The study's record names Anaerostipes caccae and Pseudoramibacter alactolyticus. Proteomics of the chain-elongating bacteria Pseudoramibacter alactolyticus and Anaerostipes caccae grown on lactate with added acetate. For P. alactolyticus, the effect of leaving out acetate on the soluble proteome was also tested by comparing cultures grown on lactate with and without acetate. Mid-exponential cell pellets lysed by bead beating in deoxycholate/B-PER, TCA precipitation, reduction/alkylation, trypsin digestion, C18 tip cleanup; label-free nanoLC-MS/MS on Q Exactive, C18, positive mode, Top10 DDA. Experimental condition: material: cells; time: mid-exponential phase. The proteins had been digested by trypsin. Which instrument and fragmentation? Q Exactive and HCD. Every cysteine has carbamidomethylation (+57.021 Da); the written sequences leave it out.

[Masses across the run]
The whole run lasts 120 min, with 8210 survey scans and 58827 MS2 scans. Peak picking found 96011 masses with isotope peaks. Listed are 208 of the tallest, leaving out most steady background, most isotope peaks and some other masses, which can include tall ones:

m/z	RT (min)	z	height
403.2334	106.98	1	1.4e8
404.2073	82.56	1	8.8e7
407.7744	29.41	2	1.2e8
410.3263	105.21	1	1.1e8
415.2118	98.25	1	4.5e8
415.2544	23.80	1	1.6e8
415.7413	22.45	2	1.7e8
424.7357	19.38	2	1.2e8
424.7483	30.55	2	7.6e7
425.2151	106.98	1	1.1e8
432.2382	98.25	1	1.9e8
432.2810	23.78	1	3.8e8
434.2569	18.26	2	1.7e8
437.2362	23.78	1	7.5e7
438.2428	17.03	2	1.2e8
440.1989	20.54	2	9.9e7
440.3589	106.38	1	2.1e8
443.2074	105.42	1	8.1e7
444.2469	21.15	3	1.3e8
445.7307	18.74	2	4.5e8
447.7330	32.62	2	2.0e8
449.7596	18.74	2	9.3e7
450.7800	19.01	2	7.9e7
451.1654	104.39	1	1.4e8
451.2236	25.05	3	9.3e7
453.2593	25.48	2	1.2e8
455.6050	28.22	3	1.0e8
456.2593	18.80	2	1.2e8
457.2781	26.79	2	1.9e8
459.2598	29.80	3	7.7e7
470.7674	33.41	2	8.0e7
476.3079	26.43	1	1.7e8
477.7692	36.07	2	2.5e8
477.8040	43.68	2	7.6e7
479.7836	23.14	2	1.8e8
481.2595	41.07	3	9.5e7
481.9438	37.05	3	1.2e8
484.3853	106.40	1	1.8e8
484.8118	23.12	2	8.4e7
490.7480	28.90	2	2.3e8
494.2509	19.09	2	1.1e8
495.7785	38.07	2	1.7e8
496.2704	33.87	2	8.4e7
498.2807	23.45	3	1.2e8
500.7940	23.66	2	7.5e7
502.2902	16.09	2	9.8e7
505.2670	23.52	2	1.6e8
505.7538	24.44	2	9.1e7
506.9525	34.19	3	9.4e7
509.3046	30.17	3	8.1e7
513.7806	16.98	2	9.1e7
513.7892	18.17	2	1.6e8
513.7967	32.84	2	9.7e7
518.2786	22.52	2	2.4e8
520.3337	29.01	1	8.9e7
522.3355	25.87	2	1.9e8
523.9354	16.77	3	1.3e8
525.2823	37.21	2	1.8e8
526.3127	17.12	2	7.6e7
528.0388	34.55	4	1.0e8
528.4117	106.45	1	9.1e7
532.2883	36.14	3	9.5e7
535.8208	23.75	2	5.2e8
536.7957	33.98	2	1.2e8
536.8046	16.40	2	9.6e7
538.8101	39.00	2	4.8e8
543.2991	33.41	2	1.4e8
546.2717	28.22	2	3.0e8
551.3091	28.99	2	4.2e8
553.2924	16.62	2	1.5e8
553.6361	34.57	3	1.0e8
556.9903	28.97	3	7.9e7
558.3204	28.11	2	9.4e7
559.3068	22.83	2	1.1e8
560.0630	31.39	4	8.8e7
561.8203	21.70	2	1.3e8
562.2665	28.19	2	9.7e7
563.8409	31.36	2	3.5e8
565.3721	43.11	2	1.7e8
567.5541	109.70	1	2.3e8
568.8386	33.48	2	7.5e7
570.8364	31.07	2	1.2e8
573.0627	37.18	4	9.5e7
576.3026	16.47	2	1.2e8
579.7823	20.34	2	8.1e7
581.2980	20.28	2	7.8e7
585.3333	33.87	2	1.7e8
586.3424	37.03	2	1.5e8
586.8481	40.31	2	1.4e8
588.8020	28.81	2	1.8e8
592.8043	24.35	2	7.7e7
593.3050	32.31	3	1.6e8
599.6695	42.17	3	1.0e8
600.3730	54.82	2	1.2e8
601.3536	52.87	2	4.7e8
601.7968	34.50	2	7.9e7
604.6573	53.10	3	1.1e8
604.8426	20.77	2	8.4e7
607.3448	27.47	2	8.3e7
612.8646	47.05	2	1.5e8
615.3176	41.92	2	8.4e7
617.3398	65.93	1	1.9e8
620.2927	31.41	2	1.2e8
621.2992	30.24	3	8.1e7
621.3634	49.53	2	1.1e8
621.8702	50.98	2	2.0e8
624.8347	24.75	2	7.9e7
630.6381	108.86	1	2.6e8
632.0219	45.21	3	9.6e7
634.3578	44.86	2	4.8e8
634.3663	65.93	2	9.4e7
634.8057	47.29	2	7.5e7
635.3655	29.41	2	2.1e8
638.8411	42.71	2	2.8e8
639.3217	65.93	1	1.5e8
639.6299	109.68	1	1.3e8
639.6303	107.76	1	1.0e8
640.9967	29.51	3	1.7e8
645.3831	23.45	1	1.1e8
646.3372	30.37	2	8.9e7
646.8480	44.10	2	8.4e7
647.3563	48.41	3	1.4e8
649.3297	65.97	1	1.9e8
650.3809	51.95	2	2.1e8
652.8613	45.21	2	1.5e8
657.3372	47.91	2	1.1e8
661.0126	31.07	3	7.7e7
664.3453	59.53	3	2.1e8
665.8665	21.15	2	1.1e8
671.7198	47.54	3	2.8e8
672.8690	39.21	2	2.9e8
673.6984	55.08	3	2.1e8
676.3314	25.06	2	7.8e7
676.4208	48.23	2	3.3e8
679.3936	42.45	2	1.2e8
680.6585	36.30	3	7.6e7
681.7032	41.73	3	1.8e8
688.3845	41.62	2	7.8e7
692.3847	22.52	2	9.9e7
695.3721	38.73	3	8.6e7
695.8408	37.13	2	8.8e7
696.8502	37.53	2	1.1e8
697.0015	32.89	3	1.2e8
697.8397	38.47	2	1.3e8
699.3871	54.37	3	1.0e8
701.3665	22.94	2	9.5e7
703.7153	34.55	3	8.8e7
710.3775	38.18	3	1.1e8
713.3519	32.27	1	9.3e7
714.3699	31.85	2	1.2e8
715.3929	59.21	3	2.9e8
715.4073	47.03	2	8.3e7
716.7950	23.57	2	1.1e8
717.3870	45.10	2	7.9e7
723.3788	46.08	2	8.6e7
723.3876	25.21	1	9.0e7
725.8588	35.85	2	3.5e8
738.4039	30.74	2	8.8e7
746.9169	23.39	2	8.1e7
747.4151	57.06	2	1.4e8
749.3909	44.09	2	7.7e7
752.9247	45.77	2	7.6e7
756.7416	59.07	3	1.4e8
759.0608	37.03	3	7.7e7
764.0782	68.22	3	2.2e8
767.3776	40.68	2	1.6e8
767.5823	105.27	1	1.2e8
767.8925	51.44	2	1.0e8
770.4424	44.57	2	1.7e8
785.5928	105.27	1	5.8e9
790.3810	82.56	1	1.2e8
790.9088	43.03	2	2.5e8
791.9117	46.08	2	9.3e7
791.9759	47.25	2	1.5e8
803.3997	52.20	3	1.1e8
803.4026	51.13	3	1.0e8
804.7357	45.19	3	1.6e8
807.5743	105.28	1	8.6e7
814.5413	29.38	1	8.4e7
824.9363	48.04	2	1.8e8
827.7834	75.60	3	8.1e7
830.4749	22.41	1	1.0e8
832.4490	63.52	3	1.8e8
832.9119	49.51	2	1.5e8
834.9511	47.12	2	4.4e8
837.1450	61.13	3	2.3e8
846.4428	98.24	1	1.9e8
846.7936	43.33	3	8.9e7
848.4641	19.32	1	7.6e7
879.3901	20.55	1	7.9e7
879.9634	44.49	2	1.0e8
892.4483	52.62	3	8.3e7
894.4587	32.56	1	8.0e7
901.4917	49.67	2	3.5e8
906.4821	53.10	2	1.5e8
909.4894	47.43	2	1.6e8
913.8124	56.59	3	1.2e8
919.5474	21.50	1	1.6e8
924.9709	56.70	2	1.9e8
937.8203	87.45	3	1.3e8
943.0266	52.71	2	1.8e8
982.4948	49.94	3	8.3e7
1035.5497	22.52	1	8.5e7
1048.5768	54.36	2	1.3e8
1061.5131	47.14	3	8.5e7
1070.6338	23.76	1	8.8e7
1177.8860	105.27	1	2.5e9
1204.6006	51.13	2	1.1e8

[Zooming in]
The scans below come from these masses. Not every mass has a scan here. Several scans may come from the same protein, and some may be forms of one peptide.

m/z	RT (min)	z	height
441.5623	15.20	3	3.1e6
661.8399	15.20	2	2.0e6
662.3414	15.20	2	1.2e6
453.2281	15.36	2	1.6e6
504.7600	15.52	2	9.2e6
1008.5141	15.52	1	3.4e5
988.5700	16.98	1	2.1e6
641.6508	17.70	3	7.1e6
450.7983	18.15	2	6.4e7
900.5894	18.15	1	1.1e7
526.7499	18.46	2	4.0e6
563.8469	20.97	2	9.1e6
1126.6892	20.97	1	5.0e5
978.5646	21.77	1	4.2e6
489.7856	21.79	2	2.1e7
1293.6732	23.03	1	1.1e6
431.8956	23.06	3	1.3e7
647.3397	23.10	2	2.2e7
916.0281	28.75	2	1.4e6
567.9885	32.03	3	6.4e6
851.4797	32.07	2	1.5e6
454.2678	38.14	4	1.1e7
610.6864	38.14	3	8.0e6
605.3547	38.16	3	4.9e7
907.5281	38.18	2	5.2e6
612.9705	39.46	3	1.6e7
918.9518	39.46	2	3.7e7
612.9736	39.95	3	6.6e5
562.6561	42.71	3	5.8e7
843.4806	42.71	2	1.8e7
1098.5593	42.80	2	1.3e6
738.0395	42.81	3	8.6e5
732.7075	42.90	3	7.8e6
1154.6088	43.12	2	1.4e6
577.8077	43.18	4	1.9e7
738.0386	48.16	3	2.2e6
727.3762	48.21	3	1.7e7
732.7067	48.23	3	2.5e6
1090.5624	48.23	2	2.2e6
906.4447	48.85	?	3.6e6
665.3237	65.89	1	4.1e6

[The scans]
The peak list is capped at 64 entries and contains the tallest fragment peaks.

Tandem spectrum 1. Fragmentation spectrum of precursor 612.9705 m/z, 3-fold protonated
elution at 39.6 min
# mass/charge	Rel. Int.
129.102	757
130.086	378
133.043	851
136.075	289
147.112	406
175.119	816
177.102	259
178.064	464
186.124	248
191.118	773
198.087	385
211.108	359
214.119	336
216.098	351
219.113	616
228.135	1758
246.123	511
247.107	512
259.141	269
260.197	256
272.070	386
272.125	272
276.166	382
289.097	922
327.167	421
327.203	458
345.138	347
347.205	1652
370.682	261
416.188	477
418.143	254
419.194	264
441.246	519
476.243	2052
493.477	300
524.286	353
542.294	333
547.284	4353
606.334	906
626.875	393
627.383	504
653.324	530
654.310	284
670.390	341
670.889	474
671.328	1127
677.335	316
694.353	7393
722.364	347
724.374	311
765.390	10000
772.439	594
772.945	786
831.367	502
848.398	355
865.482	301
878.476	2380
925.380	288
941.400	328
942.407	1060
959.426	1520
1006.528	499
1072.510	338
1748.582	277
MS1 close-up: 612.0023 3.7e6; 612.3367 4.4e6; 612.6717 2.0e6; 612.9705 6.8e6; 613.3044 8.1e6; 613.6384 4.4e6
Fragment annotation:
mz,ion
765.39,y7
694.35,y6
547.28,y5
878.48,y8
476.24,y4
228.14,b2
347.21,y3
959.43,b8
942.41,b8-NH3
289.10,internal-CQ
133.04,immonium C(cam)
175.12,y1
191.12,internal-AF-CO
219.11,internal-AF
653.32,b6-H2O
441.25,b4
831.37,b7
1006.53,y9
327.20,b3
198.09,internal-NT-H2O
276.17,y2
211.11,b2-NH3
524.29,b5-H2O
216.10,internal-NT
1072.51,b9
214.12,internal-NV
542.29,b5
654.31,b6-NH3
272.13,internal-AEA
259.14,y2-NH3
419.19,internal-AFAE
418.14,internal-ECQ
186.12,internal-NV-CO
Best hit: INVNTECQIAFAEATR
Certainty: almost certain, 99%

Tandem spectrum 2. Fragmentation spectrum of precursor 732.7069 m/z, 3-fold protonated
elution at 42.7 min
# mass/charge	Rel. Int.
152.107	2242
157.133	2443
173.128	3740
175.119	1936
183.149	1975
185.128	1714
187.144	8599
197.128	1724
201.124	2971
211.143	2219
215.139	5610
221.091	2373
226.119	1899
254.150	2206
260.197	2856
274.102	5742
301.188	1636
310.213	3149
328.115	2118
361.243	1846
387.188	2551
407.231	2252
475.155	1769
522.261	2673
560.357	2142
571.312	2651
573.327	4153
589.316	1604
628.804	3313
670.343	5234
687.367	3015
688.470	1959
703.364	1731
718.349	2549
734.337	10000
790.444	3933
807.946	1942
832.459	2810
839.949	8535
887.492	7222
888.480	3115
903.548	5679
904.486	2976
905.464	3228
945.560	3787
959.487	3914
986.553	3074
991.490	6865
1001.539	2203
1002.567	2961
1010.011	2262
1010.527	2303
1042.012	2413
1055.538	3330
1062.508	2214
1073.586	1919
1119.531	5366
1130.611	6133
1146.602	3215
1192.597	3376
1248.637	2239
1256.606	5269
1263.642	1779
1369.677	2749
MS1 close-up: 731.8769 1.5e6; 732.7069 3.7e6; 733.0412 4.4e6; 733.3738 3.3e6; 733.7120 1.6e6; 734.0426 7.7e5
Fragment annotation:
mz,ion
734.34,y6
187.14,a2
839.95,y16^2+
991.49,y19^2+
274.10,internal-TGD
215.14,b2
1119.53,y11
1256.61,y12
670.34,y6-CH4SO
959.49,y19-CH4SO^2+
1192.60,y12-CH4SO
1055.54,y11-CH4SO
628.80,y12^2+
905.46,y17^2+
310.21,internal-PLV
260.20,y2
1369.68,y13
522.26,y4
387.19,b4
1042.01,y20^2+
1010.01,y20-CH4SO^2+
407.23,y3
1062.51,y10
254.15,b3-H2O
560.36,internal-PLVLH
328.12,internal-PDD
807.95,y16-CH4SO^2+
197.13,b2-H2O
Best hit: LTGDMPLVLHGGTGIPDDM[+15.9949]IK
Certainty: almost certain, 99%

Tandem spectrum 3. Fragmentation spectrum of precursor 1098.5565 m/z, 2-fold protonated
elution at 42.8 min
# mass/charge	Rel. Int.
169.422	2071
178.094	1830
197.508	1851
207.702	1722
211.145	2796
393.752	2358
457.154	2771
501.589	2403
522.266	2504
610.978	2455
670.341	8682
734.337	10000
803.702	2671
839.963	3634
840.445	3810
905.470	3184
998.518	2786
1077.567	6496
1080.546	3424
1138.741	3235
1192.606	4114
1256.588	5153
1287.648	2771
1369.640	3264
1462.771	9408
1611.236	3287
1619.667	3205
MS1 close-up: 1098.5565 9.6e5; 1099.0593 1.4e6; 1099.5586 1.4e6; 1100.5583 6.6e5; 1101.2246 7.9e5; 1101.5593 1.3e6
The same neutral mass as scan 2, in a different charge state and at about the same time. Recurring here: that scan's y4, y6, y12 and y17^2+.
Fragment annotation:
mz,ion
734.34,y6
1462.77,b15
670.34,y6-CH4SO
1077.57,b10
1256.59,y12
840.45,y8-CH4SO
905.47,y17^2+
998.52,y10-CH4SO
522.27,y4
Best hit: LTGDMPLVLHGGTGIPDDM[+15.9949]IK
Certainty: highly likely, 90%

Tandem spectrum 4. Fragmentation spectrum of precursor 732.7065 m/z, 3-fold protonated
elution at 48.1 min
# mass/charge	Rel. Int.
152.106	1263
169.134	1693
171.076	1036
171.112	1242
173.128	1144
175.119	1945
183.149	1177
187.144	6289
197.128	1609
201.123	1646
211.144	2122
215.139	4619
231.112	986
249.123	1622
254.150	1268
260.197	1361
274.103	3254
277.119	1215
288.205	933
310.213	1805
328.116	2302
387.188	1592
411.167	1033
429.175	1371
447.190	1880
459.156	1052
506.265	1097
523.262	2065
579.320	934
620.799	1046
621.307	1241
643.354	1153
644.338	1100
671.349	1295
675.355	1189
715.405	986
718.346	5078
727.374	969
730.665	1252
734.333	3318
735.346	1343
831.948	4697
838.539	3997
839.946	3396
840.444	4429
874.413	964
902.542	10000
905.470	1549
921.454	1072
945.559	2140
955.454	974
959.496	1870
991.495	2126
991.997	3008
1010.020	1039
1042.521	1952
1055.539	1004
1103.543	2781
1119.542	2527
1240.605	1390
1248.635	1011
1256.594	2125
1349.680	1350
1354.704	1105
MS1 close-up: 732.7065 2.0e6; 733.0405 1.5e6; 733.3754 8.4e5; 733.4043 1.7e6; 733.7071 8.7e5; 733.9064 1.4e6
The same precursor as scan 2, but 5 min later. A modification may sit on another residue here, which would move the fragments between the two sites. Recurring here: scan 2's b2, b4, y2, y17^2+ and y19^2+.
Fragment annotation:
mz,ion
187.14,a2
718.35,y6
831.95,y16^2+
215.14,b2
274.10,internal-TGD
992.00,y19^2+ isotope
1103.54,y11
328.12,internal-PDD
991.50,y19^2+
959.50,y19-CH4SO^2+
310.21,internal-PLV
197.13,b2-H2O
387.19,b4
905.47,y17^2+
1240.61,y12
260.20,y2
254.15,b3-H2O
506.27,y4
459.16,internal-PDDM
620.80,y12^2+
Best hit: LTGDM[+15.9949]PLVLHGGTGIPDDMIK
Certainty: highly likely, 90%

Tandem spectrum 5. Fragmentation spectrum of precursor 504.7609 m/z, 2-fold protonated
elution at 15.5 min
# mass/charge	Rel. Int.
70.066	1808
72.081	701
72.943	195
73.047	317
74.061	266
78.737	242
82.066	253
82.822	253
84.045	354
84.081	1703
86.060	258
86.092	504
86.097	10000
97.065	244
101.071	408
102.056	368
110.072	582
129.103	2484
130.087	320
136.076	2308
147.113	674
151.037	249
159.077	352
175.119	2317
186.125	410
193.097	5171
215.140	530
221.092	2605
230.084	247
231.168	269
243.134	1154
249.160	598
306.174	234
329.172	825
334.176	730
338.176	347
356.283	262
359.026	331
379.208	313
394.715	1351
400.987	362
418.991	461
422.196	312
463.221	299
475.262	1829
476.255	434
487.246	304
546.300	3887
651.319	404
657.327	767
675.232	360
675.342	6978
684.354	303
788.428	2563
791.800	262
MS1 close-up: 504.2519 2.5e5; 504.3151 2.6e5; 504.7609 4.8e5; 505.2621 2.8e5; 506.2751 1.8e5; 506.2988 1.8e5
Fragment annotation:
mz,ion
86.10,immonium L/I
675.34,y6
193.10,a2
546.30,y5
221.09,b2
788.43,y7
175.12,y1
136.08,immonium Y
475.26,y4
84.08,immonium K-NH3
394.72,y7^2+
243.13,internal-IE
329.17,y6-H2O^2+
657.33,y6-H2O
334.18,b3
215.14,internal-IE-CO
476.26,y8^2+
186.13,internal-GK
102.06,immonium E
84.05,immonium E-H2O
338.18,y6^2+
463.22,b4
Best hit: GYIEAGKDR
Certainty: almost certain, 99%

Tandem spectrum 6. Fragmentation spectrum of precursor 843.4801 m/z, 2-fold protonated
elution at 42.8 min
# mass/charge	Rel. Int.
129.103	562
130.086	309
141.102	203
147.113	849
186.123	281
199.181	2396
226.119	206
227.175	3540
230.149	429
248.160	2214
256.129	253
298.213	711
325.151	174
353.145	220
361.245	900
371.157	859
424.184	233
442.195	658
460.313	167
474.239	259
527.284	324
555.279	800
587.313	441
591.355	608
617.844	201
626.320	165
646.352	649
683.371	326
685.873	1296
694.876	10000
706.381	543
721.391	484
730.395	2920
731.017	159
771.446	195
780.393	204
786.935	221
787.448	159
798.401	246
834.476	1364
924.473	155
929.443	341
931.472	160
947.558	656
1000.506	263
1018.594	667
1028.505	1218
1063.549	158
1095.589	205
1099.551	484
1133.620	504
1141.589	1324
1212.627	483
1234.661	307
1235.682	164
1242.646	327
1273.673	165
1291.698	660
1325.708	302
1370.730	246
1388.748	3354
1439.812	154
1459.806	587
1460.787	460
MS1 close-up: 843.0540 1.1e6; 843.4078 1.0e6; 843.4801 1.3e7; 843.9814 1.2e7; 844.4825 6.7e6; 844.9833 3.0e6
Fragment annotation:
mz,ion
694.88,y13^2+
227.18,b2
1388.75,y13
730.40,y14^2+
199.18,a2
248.16,y2
834.48,y7
685.87,y13-H2O^2+
361.25,y3
371.16,internal-PGTD
147.11,y1
555.28,internal-PGTDAI
298.21,b3
1018.59,y9
1291.70,y12
442.20,internal-PGTDA
947.56,y8
646.35,y12^2+
591.36,y5
129.10,y1-H2O
706.38,y6
1133.62,y10
721.39,b8-H2O
230.15,y2-H2O
130.09,y1-NH3
1234.66,y11
1325.71,b13
474.24,internal-KDMV
256.13,internal-PGT
1370.73,y13-H2O
786.94,y15^2+
226.12,internal-APG
1095.59,b11
617.84,y11^2+
460.31,y4
1273.67,y12-H2O
Best hit: LLAPGTDAIKDMVITK
Certainty: almost certain, 99%

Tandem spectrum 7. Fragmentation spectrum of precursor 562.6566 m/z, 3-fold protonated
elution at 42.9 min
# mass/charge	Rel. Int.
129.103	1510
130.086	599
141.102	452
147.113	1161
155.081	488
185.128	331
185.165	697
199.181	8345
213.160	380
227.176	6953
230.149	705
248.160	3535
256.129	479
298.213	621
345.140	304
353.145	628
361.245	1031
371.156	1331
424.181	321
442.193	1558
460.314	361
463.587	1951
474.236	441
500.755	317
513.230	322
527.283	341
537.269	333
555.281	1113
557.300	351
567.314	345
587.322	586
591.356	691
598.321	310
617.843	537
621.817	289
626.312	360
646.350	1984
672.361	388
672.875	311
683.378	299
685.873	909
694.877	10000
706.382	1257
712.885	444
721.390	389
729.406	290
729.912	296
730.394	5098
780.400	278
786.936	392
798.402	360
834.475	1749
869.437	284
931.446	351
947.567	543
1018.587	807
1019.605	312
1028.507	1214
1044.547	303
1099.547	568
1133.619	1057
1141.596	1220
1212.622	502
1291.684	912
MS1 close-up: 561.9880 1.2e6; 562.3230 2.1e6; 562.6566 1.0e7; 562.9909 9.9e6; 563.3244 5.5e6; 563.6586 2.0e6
Same neutral mass as scan 6, in a different charge state and at about the same time. Shared peaks include that scan's y8, y10, y11^2+, y12, y12^2+, y13^2+, y14^2+ and y15^2+.
Fragment annotation:
mz,ion
694.88,y13^2+
199.18,a2
227.18,b2
730.39,y14^2+
248.16,y2
646.35,y12^2+
463.59,y13^3+
834.48,y7
442.19,internal-PGTDA
129.10,y1-H2O
371.16,internal-PGTD
706.38,y6
147.11,y1
555.28,internal-PGTDAI
1133.62,y10
361.25,y3
1291.68,y12
685.87,y13-H2O^2+
230.15,y2-H2O
185.17,internal-VI-CO
591.36,y5
298.21,b3
130.09,y1-NH3
947.57,y8
617.84,y11^2+
155.08,internal-PG
256.13,internal-PGT
474.24,internal-KDMV
786.94,y15^2+
721.39,b8-H2O
213.16,internal-VI
460.31,y4
567.31,y10^2+
185.13,internal-LA
345.14,internal-GTDA
Best hit: LLAPGTDAIKDMVITK
Certainty: almost certain, 99%

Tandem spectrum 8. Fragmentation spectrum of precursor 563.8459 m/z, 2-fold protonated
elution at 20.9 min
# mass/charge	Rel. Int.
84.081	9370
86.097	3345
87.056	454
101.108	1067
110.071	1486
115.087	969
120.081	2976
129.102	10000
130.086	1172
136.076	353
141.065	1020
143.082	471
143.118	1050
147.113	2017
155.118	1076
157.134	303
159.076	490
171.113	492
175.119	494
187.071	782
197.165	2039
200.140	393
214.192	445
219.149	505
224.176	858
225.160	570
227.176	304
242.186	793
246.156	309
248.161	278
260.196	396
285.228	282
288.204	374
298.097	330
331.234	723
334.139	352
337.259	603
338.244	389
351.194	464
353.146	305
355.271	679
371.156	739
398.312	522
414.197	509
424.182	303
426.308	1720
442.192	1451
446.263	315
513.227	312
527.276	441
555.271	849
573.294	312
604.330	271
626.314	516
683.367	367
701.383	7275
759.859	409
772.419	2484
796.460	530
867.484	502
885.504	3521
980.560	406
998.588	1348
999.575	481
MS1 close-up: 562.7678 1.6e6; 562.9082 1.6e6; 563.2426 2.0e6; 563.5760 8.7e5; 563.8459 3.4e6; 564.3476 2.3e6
Fragment annotation:
mz,ion
129.10,y1-H2O
84.08,immonium K-NH3
701.38,y7
885.50,y9
86.10,immonium L/I
772.42,y8
147.11,y1
426.31,b4
442.19,internal-PGTDA
998.59,y10
130.09,y1-NH3
101.11,a1
141.07,internal-GT-H2O
224.18,b2-H2O
242.19,b2
187.07,internal-DA
371.16,internal-PGTD
331.23,y3
355.27,b3
337.26,b3-H2O
225.16,b2-NH3
796.46,b8
398.31,a4
159.08,internal-GT
351.19,y7^2+
214.19,a2
260.20,y2
338.24,b3-NH3
683.37,y7-H2O
446.26,y4
227.18,internal-LL
604.33,y6
Best hit: KLLAPGTDAIK
Certainty: almost certain, 99%

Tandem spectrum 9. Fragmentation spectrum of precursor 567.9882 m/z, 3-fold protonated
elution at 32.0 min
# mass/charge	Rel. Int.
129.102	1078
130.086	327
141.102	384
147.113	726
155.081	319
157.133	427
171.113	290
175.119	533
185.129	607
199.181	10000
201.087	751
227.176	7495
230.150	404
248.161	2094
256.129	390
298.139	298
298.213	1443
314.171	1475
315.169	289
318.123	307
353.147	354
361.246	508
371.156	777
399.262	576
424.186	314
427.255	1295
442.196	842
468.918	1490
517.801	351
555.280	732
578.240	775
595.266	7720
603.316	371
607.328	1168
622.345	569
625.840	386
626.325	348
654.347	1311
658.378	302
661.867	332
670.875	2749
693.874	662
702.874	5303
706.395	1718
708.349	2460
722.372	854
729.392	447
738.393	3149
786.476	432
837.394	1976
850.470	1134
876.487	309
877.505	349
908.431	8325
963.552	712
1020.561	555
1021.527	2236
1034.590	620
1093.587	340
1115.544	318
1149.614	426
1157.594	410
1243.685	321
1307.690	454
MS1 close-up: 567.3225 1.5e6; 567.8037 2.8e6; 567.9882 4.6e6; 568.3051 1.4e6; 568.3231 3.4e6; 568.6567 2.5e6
Against scan 7, this peptide measures about 15.99 Da heavier. The peaks in common include scan 7's b2, b3, y1, y2 and y3. Shifted by that mass, divided by the ion's charge: scan 7's y6 to 722.37, y7 to 850.47, y8 to 963.55, y10 to 1149.61, y11^2+ to 625.84.
Fragment annotation:
mz,ion
199.18,a2
227.18,b2
702.87,y13^2+
738.39,y14^2+
670.88,y13-CH4SO^2+
248.16,y2
706.40,y14-CH4SO^2+
468.92,y13^3+
298.21,b3
654.35,y12^2+
850.47,y7
129.10,y1-H2O
722.37,y6
442.20,internal-PGTDA
371.16,internal-PGTD
555.28,internal-PGTDAI
147.11,y1
963.55,y8
693.87,y13-H2O^2+
1034.59,y9
185.13,internal-LA
622.35,y12-CH4SO^2+
361.25,y3
1307.69,y12
729.39,y14-H2O^2+
786.48,y7-CH4SO
157.13,internal-LA-CO
1149.61,y10
230.15,y2-H2O
256.13,internal-PGT
625.84,y11^2+
517.80,y9^2+
130.09,y1-NH3
1243.69,y12-CH4SO
155.08,internal-PG
658.38,y6-CH4SO
Best hit: LLAPGTDAIKDM[+15.9949]VITK
Certainty: almost certain, 99%
Probably co-isolated: ILAEIPYCR [z=2] - y1 175.12, b4 427.26, y4 595.27, y5 708.35, y6 837.39, y7 908.43

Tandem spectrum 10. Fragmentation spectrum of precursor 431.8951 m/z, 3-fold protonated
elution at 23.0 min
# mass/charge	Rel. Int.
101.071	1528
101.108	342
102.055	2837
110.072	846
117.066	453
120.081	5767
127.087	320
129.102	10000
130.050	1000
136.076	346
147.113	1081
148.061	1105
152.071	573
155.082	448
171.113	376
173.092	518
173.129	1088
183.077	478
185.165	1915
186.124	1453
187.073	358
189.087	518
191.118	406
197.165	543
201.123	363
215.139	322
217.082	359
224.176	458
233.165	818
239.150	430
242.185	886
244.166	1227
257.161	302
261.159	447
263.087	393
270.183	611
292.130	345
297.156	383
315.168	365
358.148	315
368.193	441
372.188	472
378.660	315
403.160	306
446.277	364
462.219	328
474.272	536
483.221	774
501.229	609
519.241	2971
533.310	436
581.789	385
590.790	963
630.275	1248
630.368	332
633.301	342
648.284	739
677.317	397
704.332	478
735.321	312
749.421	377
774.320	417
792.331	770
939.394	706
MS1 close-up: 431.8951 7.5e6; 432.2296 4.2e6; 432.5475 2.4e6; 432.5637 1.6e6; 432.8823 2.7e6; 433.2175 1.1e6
Fragment annotation:
mz,ion
120.08,immonium F
519.24,y5
102.06,immonium E
630.28,y6-H2O
148.06,y1
130.05,y1-H2O
590.79,y11^2+
242.19,b2
792.33,y8
648.28,y6
939.39,y9
501.23,y5-H2O
372.19,internal-GKAD
224.18,b2-H2O
774.32,y8-H2O
263.09,y2
581.79,y11-H2O^2+
297.16,internal-EGK-H2O
315.17,internal-EGK
446.28,internal-KLFG
292.13,internal-FGS
101.11,immonium K
462.22,y4
735.32,y7
257.16,internal-GKA
Best hit: IKLFGSEGKADE
Certainty: almost certain, 99%

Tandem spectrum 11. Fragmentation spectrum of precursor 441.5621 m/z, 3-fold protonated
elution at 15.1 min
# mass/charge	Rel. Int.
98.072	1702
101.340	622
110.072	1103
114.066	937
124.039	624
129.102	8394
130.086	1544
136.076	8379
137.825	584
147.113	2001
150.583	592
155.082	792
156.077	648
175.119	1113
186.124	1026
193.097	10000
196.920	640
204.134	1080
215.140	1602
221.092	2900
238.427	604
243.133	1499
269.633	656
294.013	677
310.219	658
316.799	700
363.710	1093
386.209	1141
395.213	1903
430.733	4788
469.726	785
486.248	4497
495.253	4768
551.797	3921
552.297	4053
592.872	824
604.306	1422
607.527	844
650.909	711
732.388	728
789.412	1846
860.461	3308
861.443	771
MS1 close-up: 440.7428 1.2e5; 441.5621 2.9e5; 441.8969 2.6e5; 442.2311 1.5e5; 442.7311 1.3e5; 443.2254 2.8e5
Against scan 5, this peptide measures about 314.16 Da heavier. Shared peaks include that scan's b2. Shifted by that mass, divided by the ion's charge: scan 5's y4 to 789.41 (y7 here), y5 to 860.46 (y8 here), y6^2+ to 495.25 (y9^2+ here), y7^2+ to 551.80 (y10^2+ here).
Fragment annotation:
mz,ion
193.10,a2
129.10,y1-H2O
136.08,immonium Y
430.73,y8^2+
495.25,y9^2+
486.25,y9-H2O^2+
552.30,y10^2+ isotope
551.80,y10^2+
860.46,y8
221.09,b2
147.11,y1
395.21,y7^2+
789.41,y7
215.14,internal-IE-CO
130.09,y1-NH3
243.13,internal-IE
604.31,y5
386.21,y7-H2O^2+
204.13,y2
186.12,y2-H2O
Best hit: GYIEAGKDREGK
Certainty: almost certain, 99%

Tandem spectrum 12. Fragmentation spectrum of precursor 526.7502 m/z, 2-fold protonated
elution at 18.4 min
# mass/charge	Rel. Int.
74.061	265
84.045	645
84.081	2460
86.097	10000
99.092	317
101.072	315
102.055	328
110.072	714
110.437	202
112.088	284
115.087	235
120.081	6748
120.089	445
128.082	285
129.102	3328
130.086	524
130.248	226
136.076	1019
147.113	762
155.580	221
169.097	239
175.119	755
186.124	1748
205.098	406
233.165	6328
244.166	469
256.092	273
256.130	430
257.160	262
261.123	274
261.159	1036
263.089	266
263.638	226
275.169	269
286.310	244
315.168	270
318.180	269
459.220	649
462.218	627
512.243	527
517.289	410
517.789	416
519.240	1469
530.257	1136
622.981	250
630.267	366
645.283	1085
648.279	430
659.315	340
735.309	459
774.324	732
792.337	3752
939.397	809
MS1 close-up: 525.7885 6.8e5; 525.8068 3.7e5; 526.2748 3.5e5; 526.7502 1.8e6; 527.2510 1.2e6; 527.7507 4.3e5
Relative to scan 10, the neutral mass is about 241.18 Da lighter. Recurring here: scan 10's y2, y4, y5, y6, y7, y8 and y9.
Fragment annotation:
mz,ion
86.10,immonium L/I
120.08,immonium F
233.17,a2
792.34,y8
84.08,immonium K-NH3
186.12,internal-GK
519.24,y5
261.16,b2
939.40,y9
774.32,y8-H2O
84.05,immonium E-H2O
462.22,y4
735.31,y7
648.28,y6
205.10,internal-FG
630.27,y6-H2O
102.06,immonium E
315.17,internal-EGK
318.18,b3
263.09,y2
257.16,internal-GKA
Best hit: LFGSEGKADE
Certainty: almost certain, 99%

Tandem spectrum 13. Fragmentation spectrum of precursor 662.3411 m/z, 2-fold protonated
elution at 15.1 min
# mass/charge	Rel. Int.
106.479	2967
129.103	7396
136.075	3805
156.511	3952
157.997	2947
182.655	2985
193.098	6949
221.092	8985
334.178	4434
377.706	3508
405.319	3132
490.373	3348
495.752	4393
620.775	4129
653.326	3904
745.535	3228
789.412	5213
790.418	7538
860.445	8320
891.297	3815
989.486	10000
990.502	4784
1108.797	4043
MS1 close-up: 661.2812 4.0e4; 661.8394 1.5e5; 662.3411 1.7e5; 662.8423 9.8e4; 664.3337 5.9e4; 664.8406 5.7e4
Fragment annotation:
mz,ion
989.49,y9
221.09,b2
860.45,y8
790.42,y7 isotope
129.10,y1-H2O
193.10,a2
789.41,y7
990.50,b9
334.18,b3
495.75,b9^2+
653.33,precursor-NH3^2+
136.08,immonium Y
Best hit: GYIEAGKDREGK selected as M+1
Certainty: highly likely, 85%

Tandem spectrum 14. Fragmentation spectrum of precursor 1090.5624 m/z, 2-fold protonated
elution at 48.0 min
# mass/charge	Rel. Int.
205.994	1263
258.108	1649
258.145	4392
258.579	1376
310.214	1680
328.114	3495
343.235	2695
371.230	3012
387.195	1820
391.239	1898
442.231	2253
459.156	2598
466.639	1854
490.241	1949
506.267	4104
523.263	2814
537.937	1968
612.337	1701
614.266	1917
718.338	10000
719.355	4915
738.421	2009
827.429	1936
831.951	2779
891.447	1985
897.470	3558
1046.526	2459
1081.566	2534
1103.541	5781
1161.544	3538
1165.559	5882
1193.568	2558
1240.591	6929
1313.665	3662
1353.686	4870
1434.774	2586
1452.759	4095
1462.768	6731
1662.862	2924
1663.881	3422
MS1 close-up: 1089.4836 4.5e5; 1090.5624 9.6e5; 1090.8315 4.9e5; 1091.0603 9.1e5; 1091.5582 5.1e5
Relative to scan 4, the neutral mass is about 15.99 Da lighter. Recurring here: that scan's b4, y4, y6, y11, y12 and y16^2+. Moved by the same mass, divided by the ion's charge: scan 4's y17^2+ to 897.47.
Fragment annotation:
mz,ion
718.34,y6
1240.59,y12
1462.77,b15
1103.54,y11
1353.69,y13
506.27,y4
1452.76,y14
897.47,y17^2+
328.11,internal-PDD
1662.86,y16
831.95,y16^2+
459.16,internal-PDDM
1434.77,a15
1081.57,precursor-H2O^2+
1046.53,y10
827.43,b8
391.24,y3
387.20,b4
310.21,internal-PLV
Best hit: LTGDMPLVLHGGTGIPDDMIK
Certainty: almost certain, 99%

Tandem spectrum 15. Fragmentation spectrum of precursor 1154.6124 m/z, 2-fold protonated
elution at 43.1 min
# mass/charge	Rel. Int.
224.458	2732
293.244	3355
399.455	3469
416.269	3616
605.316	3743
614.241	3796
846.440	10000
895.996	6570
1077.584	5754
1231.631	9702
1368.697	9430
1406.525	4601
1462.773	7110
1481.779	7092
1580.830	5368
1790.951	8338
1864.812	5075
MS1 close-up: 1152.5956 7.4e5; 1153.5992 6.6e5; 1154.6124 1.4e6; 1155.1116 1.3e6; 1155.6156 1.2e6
Against scan 14, this peptide measures about 128.10 Da heavier. The peaks in common include that scan's b15. Moved by the same mass, divided by the ion's charge: that scan's y6 to 846.44 (y7 here), y11 to 1231.63 (y12 here), y12 to 1368.70 (y13 here), y13 to 1481.78 (y14 here), y16^2+ to 896.00 (y17^2+ here).
Fragment annotation:
mz,ion
846.44,y7
1231.63,y12
1368.70,y13
1462.77,b15
1481.78,y14
896.00,y17^2+
1077.58,b10
Best hit: LTGDMPLVLHGGTGIPDDMIKK
Certainty: highly likely, 90%

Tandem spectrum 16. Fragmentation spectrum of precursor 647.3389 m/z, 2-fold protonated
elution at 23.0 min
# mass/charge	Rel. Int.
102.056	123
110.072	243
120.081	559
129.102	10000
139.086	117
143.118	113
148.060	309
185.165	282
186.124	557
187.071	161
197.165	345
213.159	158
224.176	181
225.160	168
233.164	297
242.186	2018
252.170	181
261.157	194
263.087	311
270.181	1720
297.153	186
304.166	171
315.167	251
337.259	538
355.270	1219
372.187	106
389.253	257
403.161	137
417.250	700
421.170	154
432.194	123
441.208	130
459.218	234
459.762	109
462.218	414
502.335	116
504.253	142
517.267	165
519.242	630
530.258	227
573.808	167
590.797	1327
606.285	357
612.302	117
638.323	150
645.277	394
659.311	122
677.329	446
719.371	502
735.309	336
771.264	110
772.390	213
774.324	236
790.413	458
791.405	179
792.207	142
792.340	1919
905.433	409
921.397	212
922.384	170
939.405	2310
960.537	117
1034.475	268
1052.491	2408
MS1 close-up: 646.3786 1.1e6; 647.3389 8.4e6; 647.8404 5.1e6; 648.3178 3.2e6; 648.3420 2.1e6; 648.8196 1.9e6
Same neutral mass as scan 10, at another charge and at about the same time. The peaks in common include scan 10's y1, y2, y4, y5, y7, y8, y9 and y11^2+.
Fragment annotation:
mz,ion
1052.49,y10
939.41,y9
242.19,b2
792.34,y8
590.80,y11^2+
355.27,b3
519.24,y5
120.08,immonium F
186.12,internal-GK
337.26,b3-H2O
462.22,y4
735.31,y7
263.09,y2
148.06,y1
1034.48,y10-H2O
389.25,internal-KLF
315.17,internal-EGK
774.32,y8-H2O
921.40,y9-H2O
297.15,internal-EGK-H2O
224.18,b2-H2O
922.38,y9-NH3
225.16,b2-NH3
573.81,b11^2+
187.07,internal-EG
421.17,internal-FGSE
102.06,immonium E
502.34,b4
372.19,internal-GKAD
Best hit: IKLFGSEGKADE
Certainty: almost certain, 99%

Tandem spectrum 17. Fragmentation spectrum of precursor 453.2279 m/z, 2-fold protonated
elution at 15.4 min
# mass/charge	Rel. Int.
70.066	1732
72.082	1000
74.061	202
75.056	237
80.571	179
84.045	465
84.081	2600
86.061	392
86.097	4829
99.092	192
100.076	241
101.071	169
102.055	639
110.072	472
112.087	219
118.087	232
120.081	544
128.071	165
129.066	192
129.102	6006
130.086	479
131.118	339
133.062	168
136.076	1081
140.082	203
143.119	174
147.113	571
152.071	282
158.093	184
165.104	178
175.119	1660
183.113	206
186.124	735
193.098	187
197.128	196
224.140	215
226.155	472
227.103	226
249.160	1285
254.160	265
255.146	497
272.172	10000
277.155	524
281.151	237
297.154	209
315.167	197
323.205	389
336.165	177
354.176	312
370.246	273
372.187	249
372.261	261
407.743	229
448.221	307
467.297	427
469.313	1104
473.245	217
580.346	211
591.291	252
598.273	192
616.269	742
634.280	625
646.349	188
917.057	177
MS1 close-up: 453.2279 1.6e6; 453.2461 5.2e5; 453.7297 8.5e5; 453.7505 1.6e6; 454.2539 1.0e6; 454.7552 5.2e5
Fragment annotation:
mz,ion
272.17,y2
84.08,immonium K-NH3
70.07,immonium P
175.12,y1
616.27,b6-H2O
102.06,a1
634.28,b6
120.08,immonium F
255.15,y2-NH3
84.05,immonium E-H2O
354.18,b4-H2O
448.22,internal-KGFD
254.16,y2-H2O
591.29,y5
372.19,b4
112.09,immonium R-NH3
297.15,b3-H2O
315.17,b3
158.09,y1-NH3
Best hit: EGKGFDPR
Certainty: highly likely, 95%

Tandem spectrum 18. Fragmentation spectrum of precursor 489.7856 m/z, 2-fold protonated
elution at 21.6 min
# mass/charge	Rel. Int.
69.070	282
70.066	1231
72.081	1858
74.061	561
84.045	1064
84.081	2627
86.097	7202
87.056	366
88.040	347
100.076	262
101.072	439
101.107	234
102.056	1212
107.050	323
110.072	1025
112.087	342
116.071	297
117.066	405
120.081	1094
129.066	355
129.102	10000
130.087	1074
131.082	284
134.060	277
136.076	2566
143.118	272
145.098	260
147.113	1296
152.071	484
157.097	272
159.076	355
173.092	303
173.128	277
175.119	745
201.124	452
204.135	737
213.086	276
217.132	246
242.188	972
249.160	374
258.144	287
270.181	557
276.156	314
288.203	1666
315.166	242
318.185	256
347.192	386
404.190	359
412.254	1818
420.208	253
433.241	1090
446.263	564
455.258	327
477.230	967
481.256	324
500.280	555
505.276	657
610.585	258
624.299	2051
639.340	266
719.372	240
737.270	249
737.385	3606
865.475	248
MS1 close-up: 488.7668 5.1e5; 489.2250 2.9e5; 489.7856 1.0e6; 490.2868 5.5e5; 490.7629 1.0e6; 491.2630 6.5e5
Against scan 16, this peptide measures about 315.11 Da lighter. Shared peaks include that scan's b2. Shifted by that mass: scan 16's y4 to 147.11 (y1 here), y5 to 204.14 (y2 here), y7 to 420.21 (y4 here), y8 to 477.23 (y5 here), y9 to 624.30 (y6 here).
Fragment annotation:
mz,ion
129.10,y1-H2O
86.10,immonium L/I
737.39,y7
84.08,immonium K-NH3
624.30,y6
147.11,y1
102.06,immonium E
120.08,immonium F
433.24,y8^2+
130.09,y1-NH3
84.05,immonium E-H2O
242.19,b2
477.23,y5
204.14,y2
420.21,y4
865.48,y8
315.17,y3-H2O
719.37,y7-H2O
101.11,immonium K
Best hit: IKLFGSEGK
Certainty: almost certain, 99%

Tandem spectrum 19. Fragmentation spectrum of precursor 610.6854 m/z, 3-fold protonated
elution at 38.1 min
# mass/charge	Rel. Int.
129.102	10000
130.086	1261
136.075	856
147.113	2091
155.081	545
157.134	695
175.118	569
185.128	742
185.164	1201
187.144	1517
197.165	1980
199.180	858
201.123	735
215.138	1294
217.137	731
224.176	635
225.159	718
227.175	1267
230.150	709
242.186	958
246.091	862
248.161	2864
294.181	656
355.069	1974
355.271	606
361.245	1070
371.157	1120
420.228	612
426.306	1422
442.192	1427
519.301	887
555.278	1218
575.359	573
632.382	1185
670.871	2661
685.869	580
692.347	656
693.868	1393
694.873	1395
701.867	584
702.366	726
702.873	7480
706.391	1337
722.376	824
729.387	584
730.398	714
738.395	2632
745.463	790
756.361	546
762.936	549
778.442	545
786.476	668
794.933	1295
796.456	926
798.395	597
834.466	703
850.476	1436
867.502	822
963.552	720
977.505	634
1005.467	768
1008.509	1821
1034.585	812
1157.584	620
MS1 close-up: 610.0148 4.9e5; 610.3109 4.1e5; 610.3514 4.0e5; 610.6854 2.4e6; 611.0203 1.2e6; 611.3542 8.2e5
Relative to scan 9, this peptide measures about 128.09 Da heavier. Recurring here: that scan's y2, y3, y6, y7, y8, y9, y13^2+ and y14^2+. Moved by the same mass: that scan's b2 to 355.27 (b3 here), b3 to 426.31 (b4 here).
Fragment annotation:
mz,ion
129.10,y1-H2O
702.87,y13^2+
248.16,y2
670.87,y13-CH4SO^2+
738.40,y14^2+
147.11,y1
850.48,y7
442.19,internal-PGTDA
426.31,b4
693.87,y13-H2O^2+
706.39,y14-CH4SO^2+
794.93,y15^2+
130.09,y1-NH3
555.28,internal-PGTDAI
371.16,internal-PGTD
361.25,y3
242.19,b2
796.46,b8
722.38,y6
867.50,b9
1034.59,y9
963.55,y8
225.16,b2-NH3
230.15,y2-H2O
786.48,y7-CH4SO
224.18,b2-H2O
355.27,b3
729.39,y14-H2O^2+
685.87,b13^2+
762.94,y15-CH4SO^2+
778.44,b8-H2O
Best hit: KLLAPGTDAIKDM[+15.9949]VITK
Certainty: almost certain, 99%

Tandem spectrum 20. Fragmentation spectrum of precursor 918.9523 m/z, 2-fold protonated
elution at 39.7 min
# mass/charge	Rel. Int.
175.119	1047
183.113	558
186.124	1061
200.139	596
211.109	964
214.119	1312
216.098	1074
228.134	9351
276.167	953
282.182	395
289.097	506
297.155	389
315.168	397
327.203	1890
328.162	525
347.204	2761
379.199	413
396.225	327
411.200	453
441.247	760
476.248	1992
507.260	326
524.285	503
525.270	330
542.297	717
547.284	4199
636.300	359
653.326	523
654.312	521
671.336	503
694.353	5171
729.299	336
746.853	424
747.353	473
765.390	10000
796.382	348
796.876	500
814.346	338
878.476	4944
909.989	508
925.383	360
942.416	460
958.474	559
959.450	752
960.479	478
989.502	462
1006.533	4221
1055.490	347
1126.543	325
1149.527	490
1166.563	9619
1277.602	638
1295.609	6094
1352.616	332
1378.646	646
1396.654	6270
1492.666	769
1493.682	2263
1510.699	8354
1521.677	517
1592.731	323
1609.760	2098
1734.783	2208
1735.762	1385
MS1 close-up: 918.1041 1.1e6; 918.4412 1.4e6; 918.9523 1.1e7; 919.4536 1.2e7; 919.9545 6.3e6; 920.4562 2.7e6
The same neutral mass as scan 1, in a different charge state and at about the same time. The peaks in common include that scan's y2, y3, y4, y5, y6, y7, y8 and y9.
Fragment annotation:
mz,ion
765.39,y7
1166.56,y10
228.13,b2
1510.70,y13
1396.65,y12
1295.61,y11
694.35,y6
878.48,y8
1006.53,y9
547.28,y5
347.20,y3
1493.68,y13-NH3
1609.76,y14
476.25,y4
327.20,b3
214.12,internal-NV
216.10,internal-NT
186.12,internal-NV-CO
175.12,y1
211.11,b2-NH3
276.17,y2
441.25,b4
542.30,b5
1378.65,y12-H2O
1277.60,y11-H2O
200.14,a2
328.16,internal-NVN
653.33,b6-H2O
654.31,b6-NH3
289.10,internal-CQ
524.29,b5-H2O
671.34,b6
796.88,y14-NH3^2+
1149.53,y10-NH3
747.35,y13-H2O^2+ isotope
989.50,y9-NH3
746.85,y13-H2O^2+
315.17,internal-VNT
297.16,internal-VNT-H2O
796.38,y14-H2O^2+
1055.49,b9-NH3
814.35,b7-NH3
525.27,b5-NH3
1592.73,y14-NH3
Best hit: INVNTECQIAFAEATR
Certainty: almost certain, 99%

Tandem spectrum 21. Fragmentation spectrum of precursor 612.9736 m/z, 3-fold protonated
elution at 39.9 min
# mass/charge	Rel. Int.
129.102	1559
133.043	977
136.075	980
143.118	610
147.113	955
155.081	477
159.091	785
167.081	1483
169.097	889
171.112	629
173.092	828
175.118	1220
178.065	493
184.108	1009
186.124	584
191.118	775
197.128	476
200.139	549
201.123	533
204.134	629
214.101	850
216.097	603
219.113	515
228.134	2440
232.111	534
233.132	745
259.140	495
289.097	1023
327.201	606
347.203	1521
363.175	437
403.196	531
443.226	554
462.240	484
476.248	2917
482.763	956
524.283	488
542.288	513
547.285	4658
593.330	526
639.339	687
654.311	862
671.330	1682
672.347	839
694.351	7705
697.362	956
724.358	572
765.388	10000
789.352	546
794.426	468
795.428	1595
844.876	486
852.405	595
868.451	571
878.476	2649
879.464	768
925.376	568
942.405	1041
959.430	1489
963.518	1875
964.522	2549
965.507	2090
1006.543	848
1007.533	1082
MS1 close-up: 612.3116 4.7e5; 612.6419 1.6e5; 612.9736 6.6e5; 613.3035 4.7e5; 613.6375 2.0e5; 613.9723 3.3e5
The same neutral mass as scan 20, at another charge and at about the same time. Recurring here: scan 20's y1, y3, y4, y5, y6, y7, y8 and y9.
Fragment annotation:
mz,ion
765.39,y7
694.35,y6
547.29,y5
476.25,y4
878.48,y8
228.13,b2
671.33,b6
347.20,y3
959.43,b8
175.12,y1
942.41,b8-NH3
289.10,internal-CQ
133.04,immonium C(cam)
654.31,b6-NH3
1006.54,y9
173.09,internal-AT
191.12,internal-AF-CO
327.20,b3
216.10,internal-NT
200.14,a2
219.11,internal-AF
542.29,b5
259.14,y2-NH3
524.28,b5-H2O
155.08,internal-AT-H2O
Best hit: INVNTECQIAFAEATR
Certainty: highly likely, 90%

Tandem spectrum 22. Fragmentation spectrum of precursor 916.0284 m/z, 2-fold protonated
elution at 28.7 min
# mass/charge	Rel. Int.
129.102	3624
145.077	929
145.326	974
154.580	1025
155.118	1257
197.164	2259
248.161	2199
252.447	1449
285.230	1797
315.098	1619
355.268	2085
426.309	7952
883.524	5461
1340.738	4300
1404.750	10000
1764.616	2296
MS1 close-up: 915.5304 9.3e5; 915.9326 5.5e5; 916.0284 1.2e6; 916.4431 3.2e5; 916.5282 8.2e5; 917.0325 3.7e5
Fragment annotation:
mz,ion
1404.75,y13
426.31,b4
129.10,y1-H2O
248.16,y2
355.27,b3
Best hit: KLLAP[+15.9949]GTDAIKDMVITK selected as M+1
Certainty: less likely, 35%
Other possibilities: KLLAPGTDAIKDM[+15.9949]VITK selected as M+1 (less likely, 25%)

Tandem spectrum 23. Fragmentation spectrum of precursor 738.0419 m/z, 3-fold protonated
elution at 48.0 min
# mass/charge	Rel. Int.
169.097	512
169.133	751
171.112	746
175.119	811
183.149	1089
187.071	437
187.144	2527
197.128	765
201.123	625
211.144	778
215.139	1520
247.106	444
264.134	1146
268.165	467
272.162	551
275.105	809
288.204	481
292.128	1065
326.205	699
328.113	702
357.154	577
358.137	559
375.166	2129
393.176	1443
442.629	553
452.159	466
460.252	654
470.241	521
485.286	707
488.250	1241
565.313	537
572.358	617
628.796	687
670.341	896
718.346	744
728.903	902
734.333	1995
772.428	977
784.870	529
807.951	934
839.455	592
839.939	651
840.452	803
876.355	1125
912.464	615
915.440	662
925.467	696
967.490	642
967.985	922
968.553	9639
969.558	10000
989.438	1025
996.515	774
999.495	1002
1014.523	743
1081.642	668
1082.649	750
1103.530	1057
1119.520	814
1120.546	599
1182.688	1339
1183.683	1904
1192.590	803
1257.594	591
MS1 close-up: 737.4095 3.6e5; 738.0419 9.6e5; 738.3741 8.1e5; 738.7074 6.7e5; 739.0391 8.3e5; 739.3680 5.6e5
Fragment annotation:
mz,ion
187.14,a2
734.33,y6
215.14,b2
999.50,y19^2+
670.34,y6-CH4SO
1119.52,y11
1192.59,y12-CH4SO
197.13,b2-H2O
628.80,y12^2+
839.94,y16^2+
272.16,b3
Best hit: LTGDM[+15.9949]PLVLHGGTGIPDDM[+15.9949]IK
Certainty: less likely, 35%

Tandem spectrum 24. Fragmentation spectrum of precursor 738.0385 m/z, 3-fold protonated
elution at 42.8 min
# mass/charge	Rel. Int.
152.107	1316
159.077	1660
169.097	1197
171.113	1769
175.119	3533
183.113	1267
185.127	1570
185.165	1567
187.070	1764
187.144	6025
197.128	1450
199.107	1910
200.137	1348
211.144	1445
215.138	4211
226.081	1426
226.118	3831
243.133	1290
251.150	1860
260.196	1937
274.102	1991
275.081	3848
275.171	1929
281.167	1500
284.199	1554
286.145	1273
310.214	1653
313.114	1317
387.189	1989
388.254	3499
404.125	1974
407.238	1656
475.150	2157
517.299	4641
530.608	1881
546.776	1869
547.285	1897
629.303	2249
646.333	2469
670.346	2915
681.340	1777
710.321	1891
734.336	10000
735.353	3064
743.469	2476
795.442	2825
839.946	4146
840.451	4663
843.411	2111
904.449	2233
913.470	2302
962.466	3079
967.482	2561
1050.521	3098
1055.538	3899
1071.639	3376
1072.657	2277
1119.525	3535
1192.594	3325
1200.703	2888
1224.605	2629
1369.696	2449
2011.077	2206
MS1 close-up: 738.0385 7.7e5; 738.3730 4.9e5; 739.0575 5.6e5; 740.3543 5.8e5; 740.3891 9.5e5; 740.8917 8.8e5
Relative to scan 2, this peptide measures about 15.99 Da heavier. Recurring here: that scan's b2, b4, y2, y3, y6, y11, y13 and y16^2+. Moved by the same mass, divided by the ion's charge: scan 2's y17^2+ to 913.47.
Fragment annotation:
mz,ion
734.34,y6
187.14,a2
840.45,y8-CH4SO
215.14,b2
839.95,y16^2+
1055.54,y11-CH4SO
1119.53,y11
1192.59,y12-CH4SO
962.47,y18-NH3^2+
670.35,y6-CH4SO
1369.70,y13
913.47,y17^2+
904.45,y8
475.15,internal-PDDM[+15.9949]
274.10,internal-TGD
387.19,b4
260.20,y2
547.29,b10^2+
407.24,y3
310.21,internal-PLV
197.13,b2-H2O
Best hit: LTGDM[+15.9949]PLVLHGGTGIPDDM[+15.9949]IK
Certainty: highly likely, 90%

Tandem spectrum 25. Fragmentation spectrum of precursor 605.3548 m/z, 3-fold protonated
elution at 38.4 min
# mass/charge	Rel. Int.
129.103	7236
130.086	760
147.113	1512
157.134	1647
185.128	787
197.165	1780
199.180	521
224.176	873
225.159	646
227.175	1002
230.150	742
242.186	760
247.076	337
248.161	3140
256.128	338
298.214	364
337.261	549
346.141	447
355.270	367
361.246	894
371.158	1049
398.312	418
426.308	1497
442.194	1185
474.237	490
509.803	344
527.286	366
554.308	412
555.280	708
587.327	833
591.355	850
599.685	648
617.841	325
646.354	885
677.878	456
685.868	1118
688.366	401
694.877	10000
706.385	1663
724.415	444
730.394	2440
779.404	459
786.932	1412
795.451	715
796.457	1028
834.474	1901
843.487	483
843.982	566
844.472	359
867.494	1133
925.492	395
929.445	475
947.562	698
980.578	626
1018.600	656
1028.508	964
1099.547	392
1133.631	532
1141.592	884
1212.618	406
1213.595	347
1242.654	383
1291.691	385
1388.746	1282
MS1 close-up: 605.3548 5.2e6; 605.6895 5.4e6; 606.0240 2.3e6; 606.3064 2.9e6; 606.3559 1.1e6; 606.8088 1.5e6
Relative to scan 19, the neutral mass is about 15.99 Da lighter. Recurring here: scan 19's b2, b3, b4, b8, b9, y1, y2 and y3. Shifted by that mass, divided by the ion's charge: scan 19's b13^2+ to 677.88, y6 to 706.39, y7 to 834.47, y8 to 947.56, y9 to 1018.60.
Fragment annotation:
mz,ion
694.88,y13^2+
129.10,y1-H2O
248.16,y2
730.39,y14^2+
834.47,y7
706.39,y6
157.13,internal-LA-CO
147.11,y1
426.31,b4
786.93,y15^2+
1388.75,y13
442.19,internal-PGTDA
867.49,b9
685.87,y13-H2O^2+
371.16,internal-PGTD
796.46,b8
227.18,internal-LL
361.25,y3
646.35,y12^2+
224.18,b2-H2O
591.36,y5
185.13,internal-LA
242.19,b2
130.09,y1-NH3
230.15,y2-H2O
555.28,internal-PGTDAI
947.56,y8
1018.60,y9
599.69,precursor-NH3^3+
225.16,b2-NH3
980.58,b10
843.98,y16^2+ isotope
337.26,b3-H2O
1133.63,y10
199.18,internal-LL-CO
474.24,internal-KDMV
843.49,y16^2+
677.88,b13^2+
346.14,internal-DMV
398.31,a4
688.37,y6-H2O
1291.69,y12
355.27,b3
298.21,internal-LLA
509.80,y9^2+
256.13,internal-PGT
247.08,internal-DM
617.84,y11^2+
Best hit: KLLAPGTDAIKDMVITK
Certainty: almost certain, 99%

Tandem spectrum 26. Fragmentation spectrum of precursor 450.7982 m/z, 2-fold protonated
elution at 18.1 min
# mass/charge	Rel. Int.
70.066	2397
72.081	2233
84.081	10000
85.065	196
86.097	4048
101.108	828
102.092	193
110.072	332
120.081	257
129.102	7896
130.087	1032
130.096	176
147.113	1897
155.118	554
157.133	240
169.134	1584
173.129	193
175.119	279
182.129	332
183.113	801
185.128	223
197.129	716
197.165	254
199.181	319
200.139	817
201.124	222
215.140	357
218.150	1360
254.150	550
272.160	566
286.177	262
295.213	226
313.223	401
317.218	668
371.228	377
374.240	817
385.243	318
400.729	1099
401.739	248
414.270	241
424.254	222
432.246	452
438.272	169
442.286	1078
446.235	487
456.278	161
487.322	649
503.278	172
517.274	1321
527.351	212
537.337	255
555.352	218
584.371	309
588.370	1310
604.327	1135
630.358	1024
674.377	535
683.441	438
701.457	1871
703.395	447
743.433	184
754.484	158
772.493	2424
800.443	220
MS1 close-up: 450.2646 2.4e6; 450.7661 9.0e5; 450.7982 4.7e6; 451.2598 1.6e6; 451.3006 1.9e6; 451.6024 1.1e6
Fragment annotation:
mz,ion
84.08,immonium K-NH3
129.10,y1-H2O
86.10,immonium L/I
772.49,y8
72.08,immonium V
147.11,y1
701.46,y7
218.15,y2
588.37,y6
442.29,precursor-NH3^2+
130.09,y1-NH3
101.11,a1
374.24,y4
200.14,b2
183.11,b2-NH3
197.13,internal-IT-H2O
317.22,y3
487.32,y5
272.16,internal-TLG
254.15,internal-TLG-H2O
683.44,b7
313.22,b3
371.23,internal-TLGV
215.14,internal-IT
182.13,b2-H2O
385.24,internal-ITLG
584.37,b6
286.18,y6-NH3^2+
414.27,b4
157.13,internal-AI-CO
295.21,b3-H2O
185.13,internal-AI
201.12,y2-NH3
527.35,b5
754.48,b8
Best hit: KAITLGVAK
Certainty: almost certain, 99%

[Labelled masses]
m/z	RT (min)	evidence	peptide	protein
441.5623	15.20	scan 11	GYIEAGKDREGK	fba
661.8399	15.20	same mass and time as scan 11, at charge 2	GYIEAGKDREGK	fba
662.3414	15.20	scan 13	GYIEAGKDREGK selected as M+1	fba
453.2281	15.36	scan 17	EGKGFDPR	fba
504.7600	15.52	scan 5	GYIEAGKDR	fba
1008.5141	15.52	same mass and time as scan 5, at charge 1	GYIEAGKDR	fba
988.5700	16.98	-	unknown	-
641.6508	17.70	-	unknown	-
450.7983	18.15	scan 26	KAITLGVAK	fba
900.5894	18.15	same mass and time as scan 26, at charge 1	KAITLGVAK	fba
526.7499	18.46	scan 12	LFGSEGKADE	fba
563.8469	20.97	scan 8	KLLAPGTDAIK	fba
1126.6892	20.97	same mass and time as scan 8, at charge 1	KLLAPGTDAIK	fba
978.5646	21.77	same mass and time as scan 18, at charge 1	IKLFGSEGK	fba
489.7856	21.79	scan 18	IKLFGSEGK	fba
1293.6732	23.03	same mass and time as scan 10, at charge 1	IKLFGSEGKADE	fba
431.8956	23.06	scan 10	IKLFGSEGKADE	fba
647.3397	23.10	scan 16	IKLFGSEGKADE	fba
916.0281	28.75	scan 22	KLLAP[+15.9949]GTDAIKDMVITK selected as M+1 (only a guess)	fba, if the peptide is right
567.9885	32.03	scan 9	LLAPGTDAIKDM[+15.9949]VITK	fba
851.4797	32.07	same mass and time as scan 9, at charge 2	LLAPGTDAIKDM[+15.9949]VITK	fba
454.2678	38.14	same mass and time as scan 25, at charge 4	KLLAPGTDAIKDMVITK	fba
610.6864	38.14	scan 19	KLLAPGTDAIKDM[+15.9949]VITK	fba
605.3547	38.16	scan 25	KLLAPGTDAIKDMVITK	fba
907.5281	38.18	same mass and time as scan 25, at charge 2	KLLAPGTDAIKDMVITK	fba
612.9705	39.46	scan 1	INVNTECQIAFAEATR	fba
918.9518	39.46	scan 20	INVNTECQIAFAEATR	fba
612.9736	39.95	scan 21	INVNTECQIAFAEATR	fba
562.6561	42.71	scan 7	LLAPGTDAIKDMVITK	fba
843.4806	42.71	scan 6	LLAPGTDAIKDMVITK	fba
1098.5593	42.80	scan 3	LTGDMPLVLHGGTGIPDDM[+15.9949]IK	fba
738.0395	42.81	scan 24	LTGDM[+15.9949]PLVLHGGTGIPDDM[+15.9949]IK	fba
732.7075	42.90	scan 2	LTGDMPLVLHGGTGIPDDM[+15.9949]IK	fba
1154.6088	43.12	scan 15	LTGDMPLVLHGGTGIPDDMIKK	fba
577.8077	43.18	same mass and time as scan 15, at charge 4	LTGDMPLVLHGGTGIPDDMIKK	fba
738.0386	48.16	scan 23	LTGDM[+15.9949]PLVLHGGTGIPDDM[+15.9949]IK (only a guess)	fba, if the peptide is right
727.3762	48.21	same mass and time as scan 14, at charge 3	LTGDMPLVLHGGTGIPDDMIK	fba
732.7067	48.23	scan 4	LTGDM[+15.9949]PLVLHGGTGIPDDMIK	fba
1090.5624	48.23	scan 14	LTGDMPLVLHGGTGIPDDMIK	fba
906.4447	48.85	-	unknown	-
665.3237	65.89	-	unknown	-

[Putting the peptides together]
- Scans 1, 2, 3, 4, 5, 6, 7, 8, 9, 10, 11, 12, 13, 14, 15, 16, 17, 18, 19, 20, 21, 24, 25 and 26: 13 peptides of Fructose-1,6-bisphosphate aldolase, class II (fba, B0MEJ1, Anaerostipes caccae). These scans cover residues 198-289 of its 289 residues. Scans 22 and 23 may belong here too.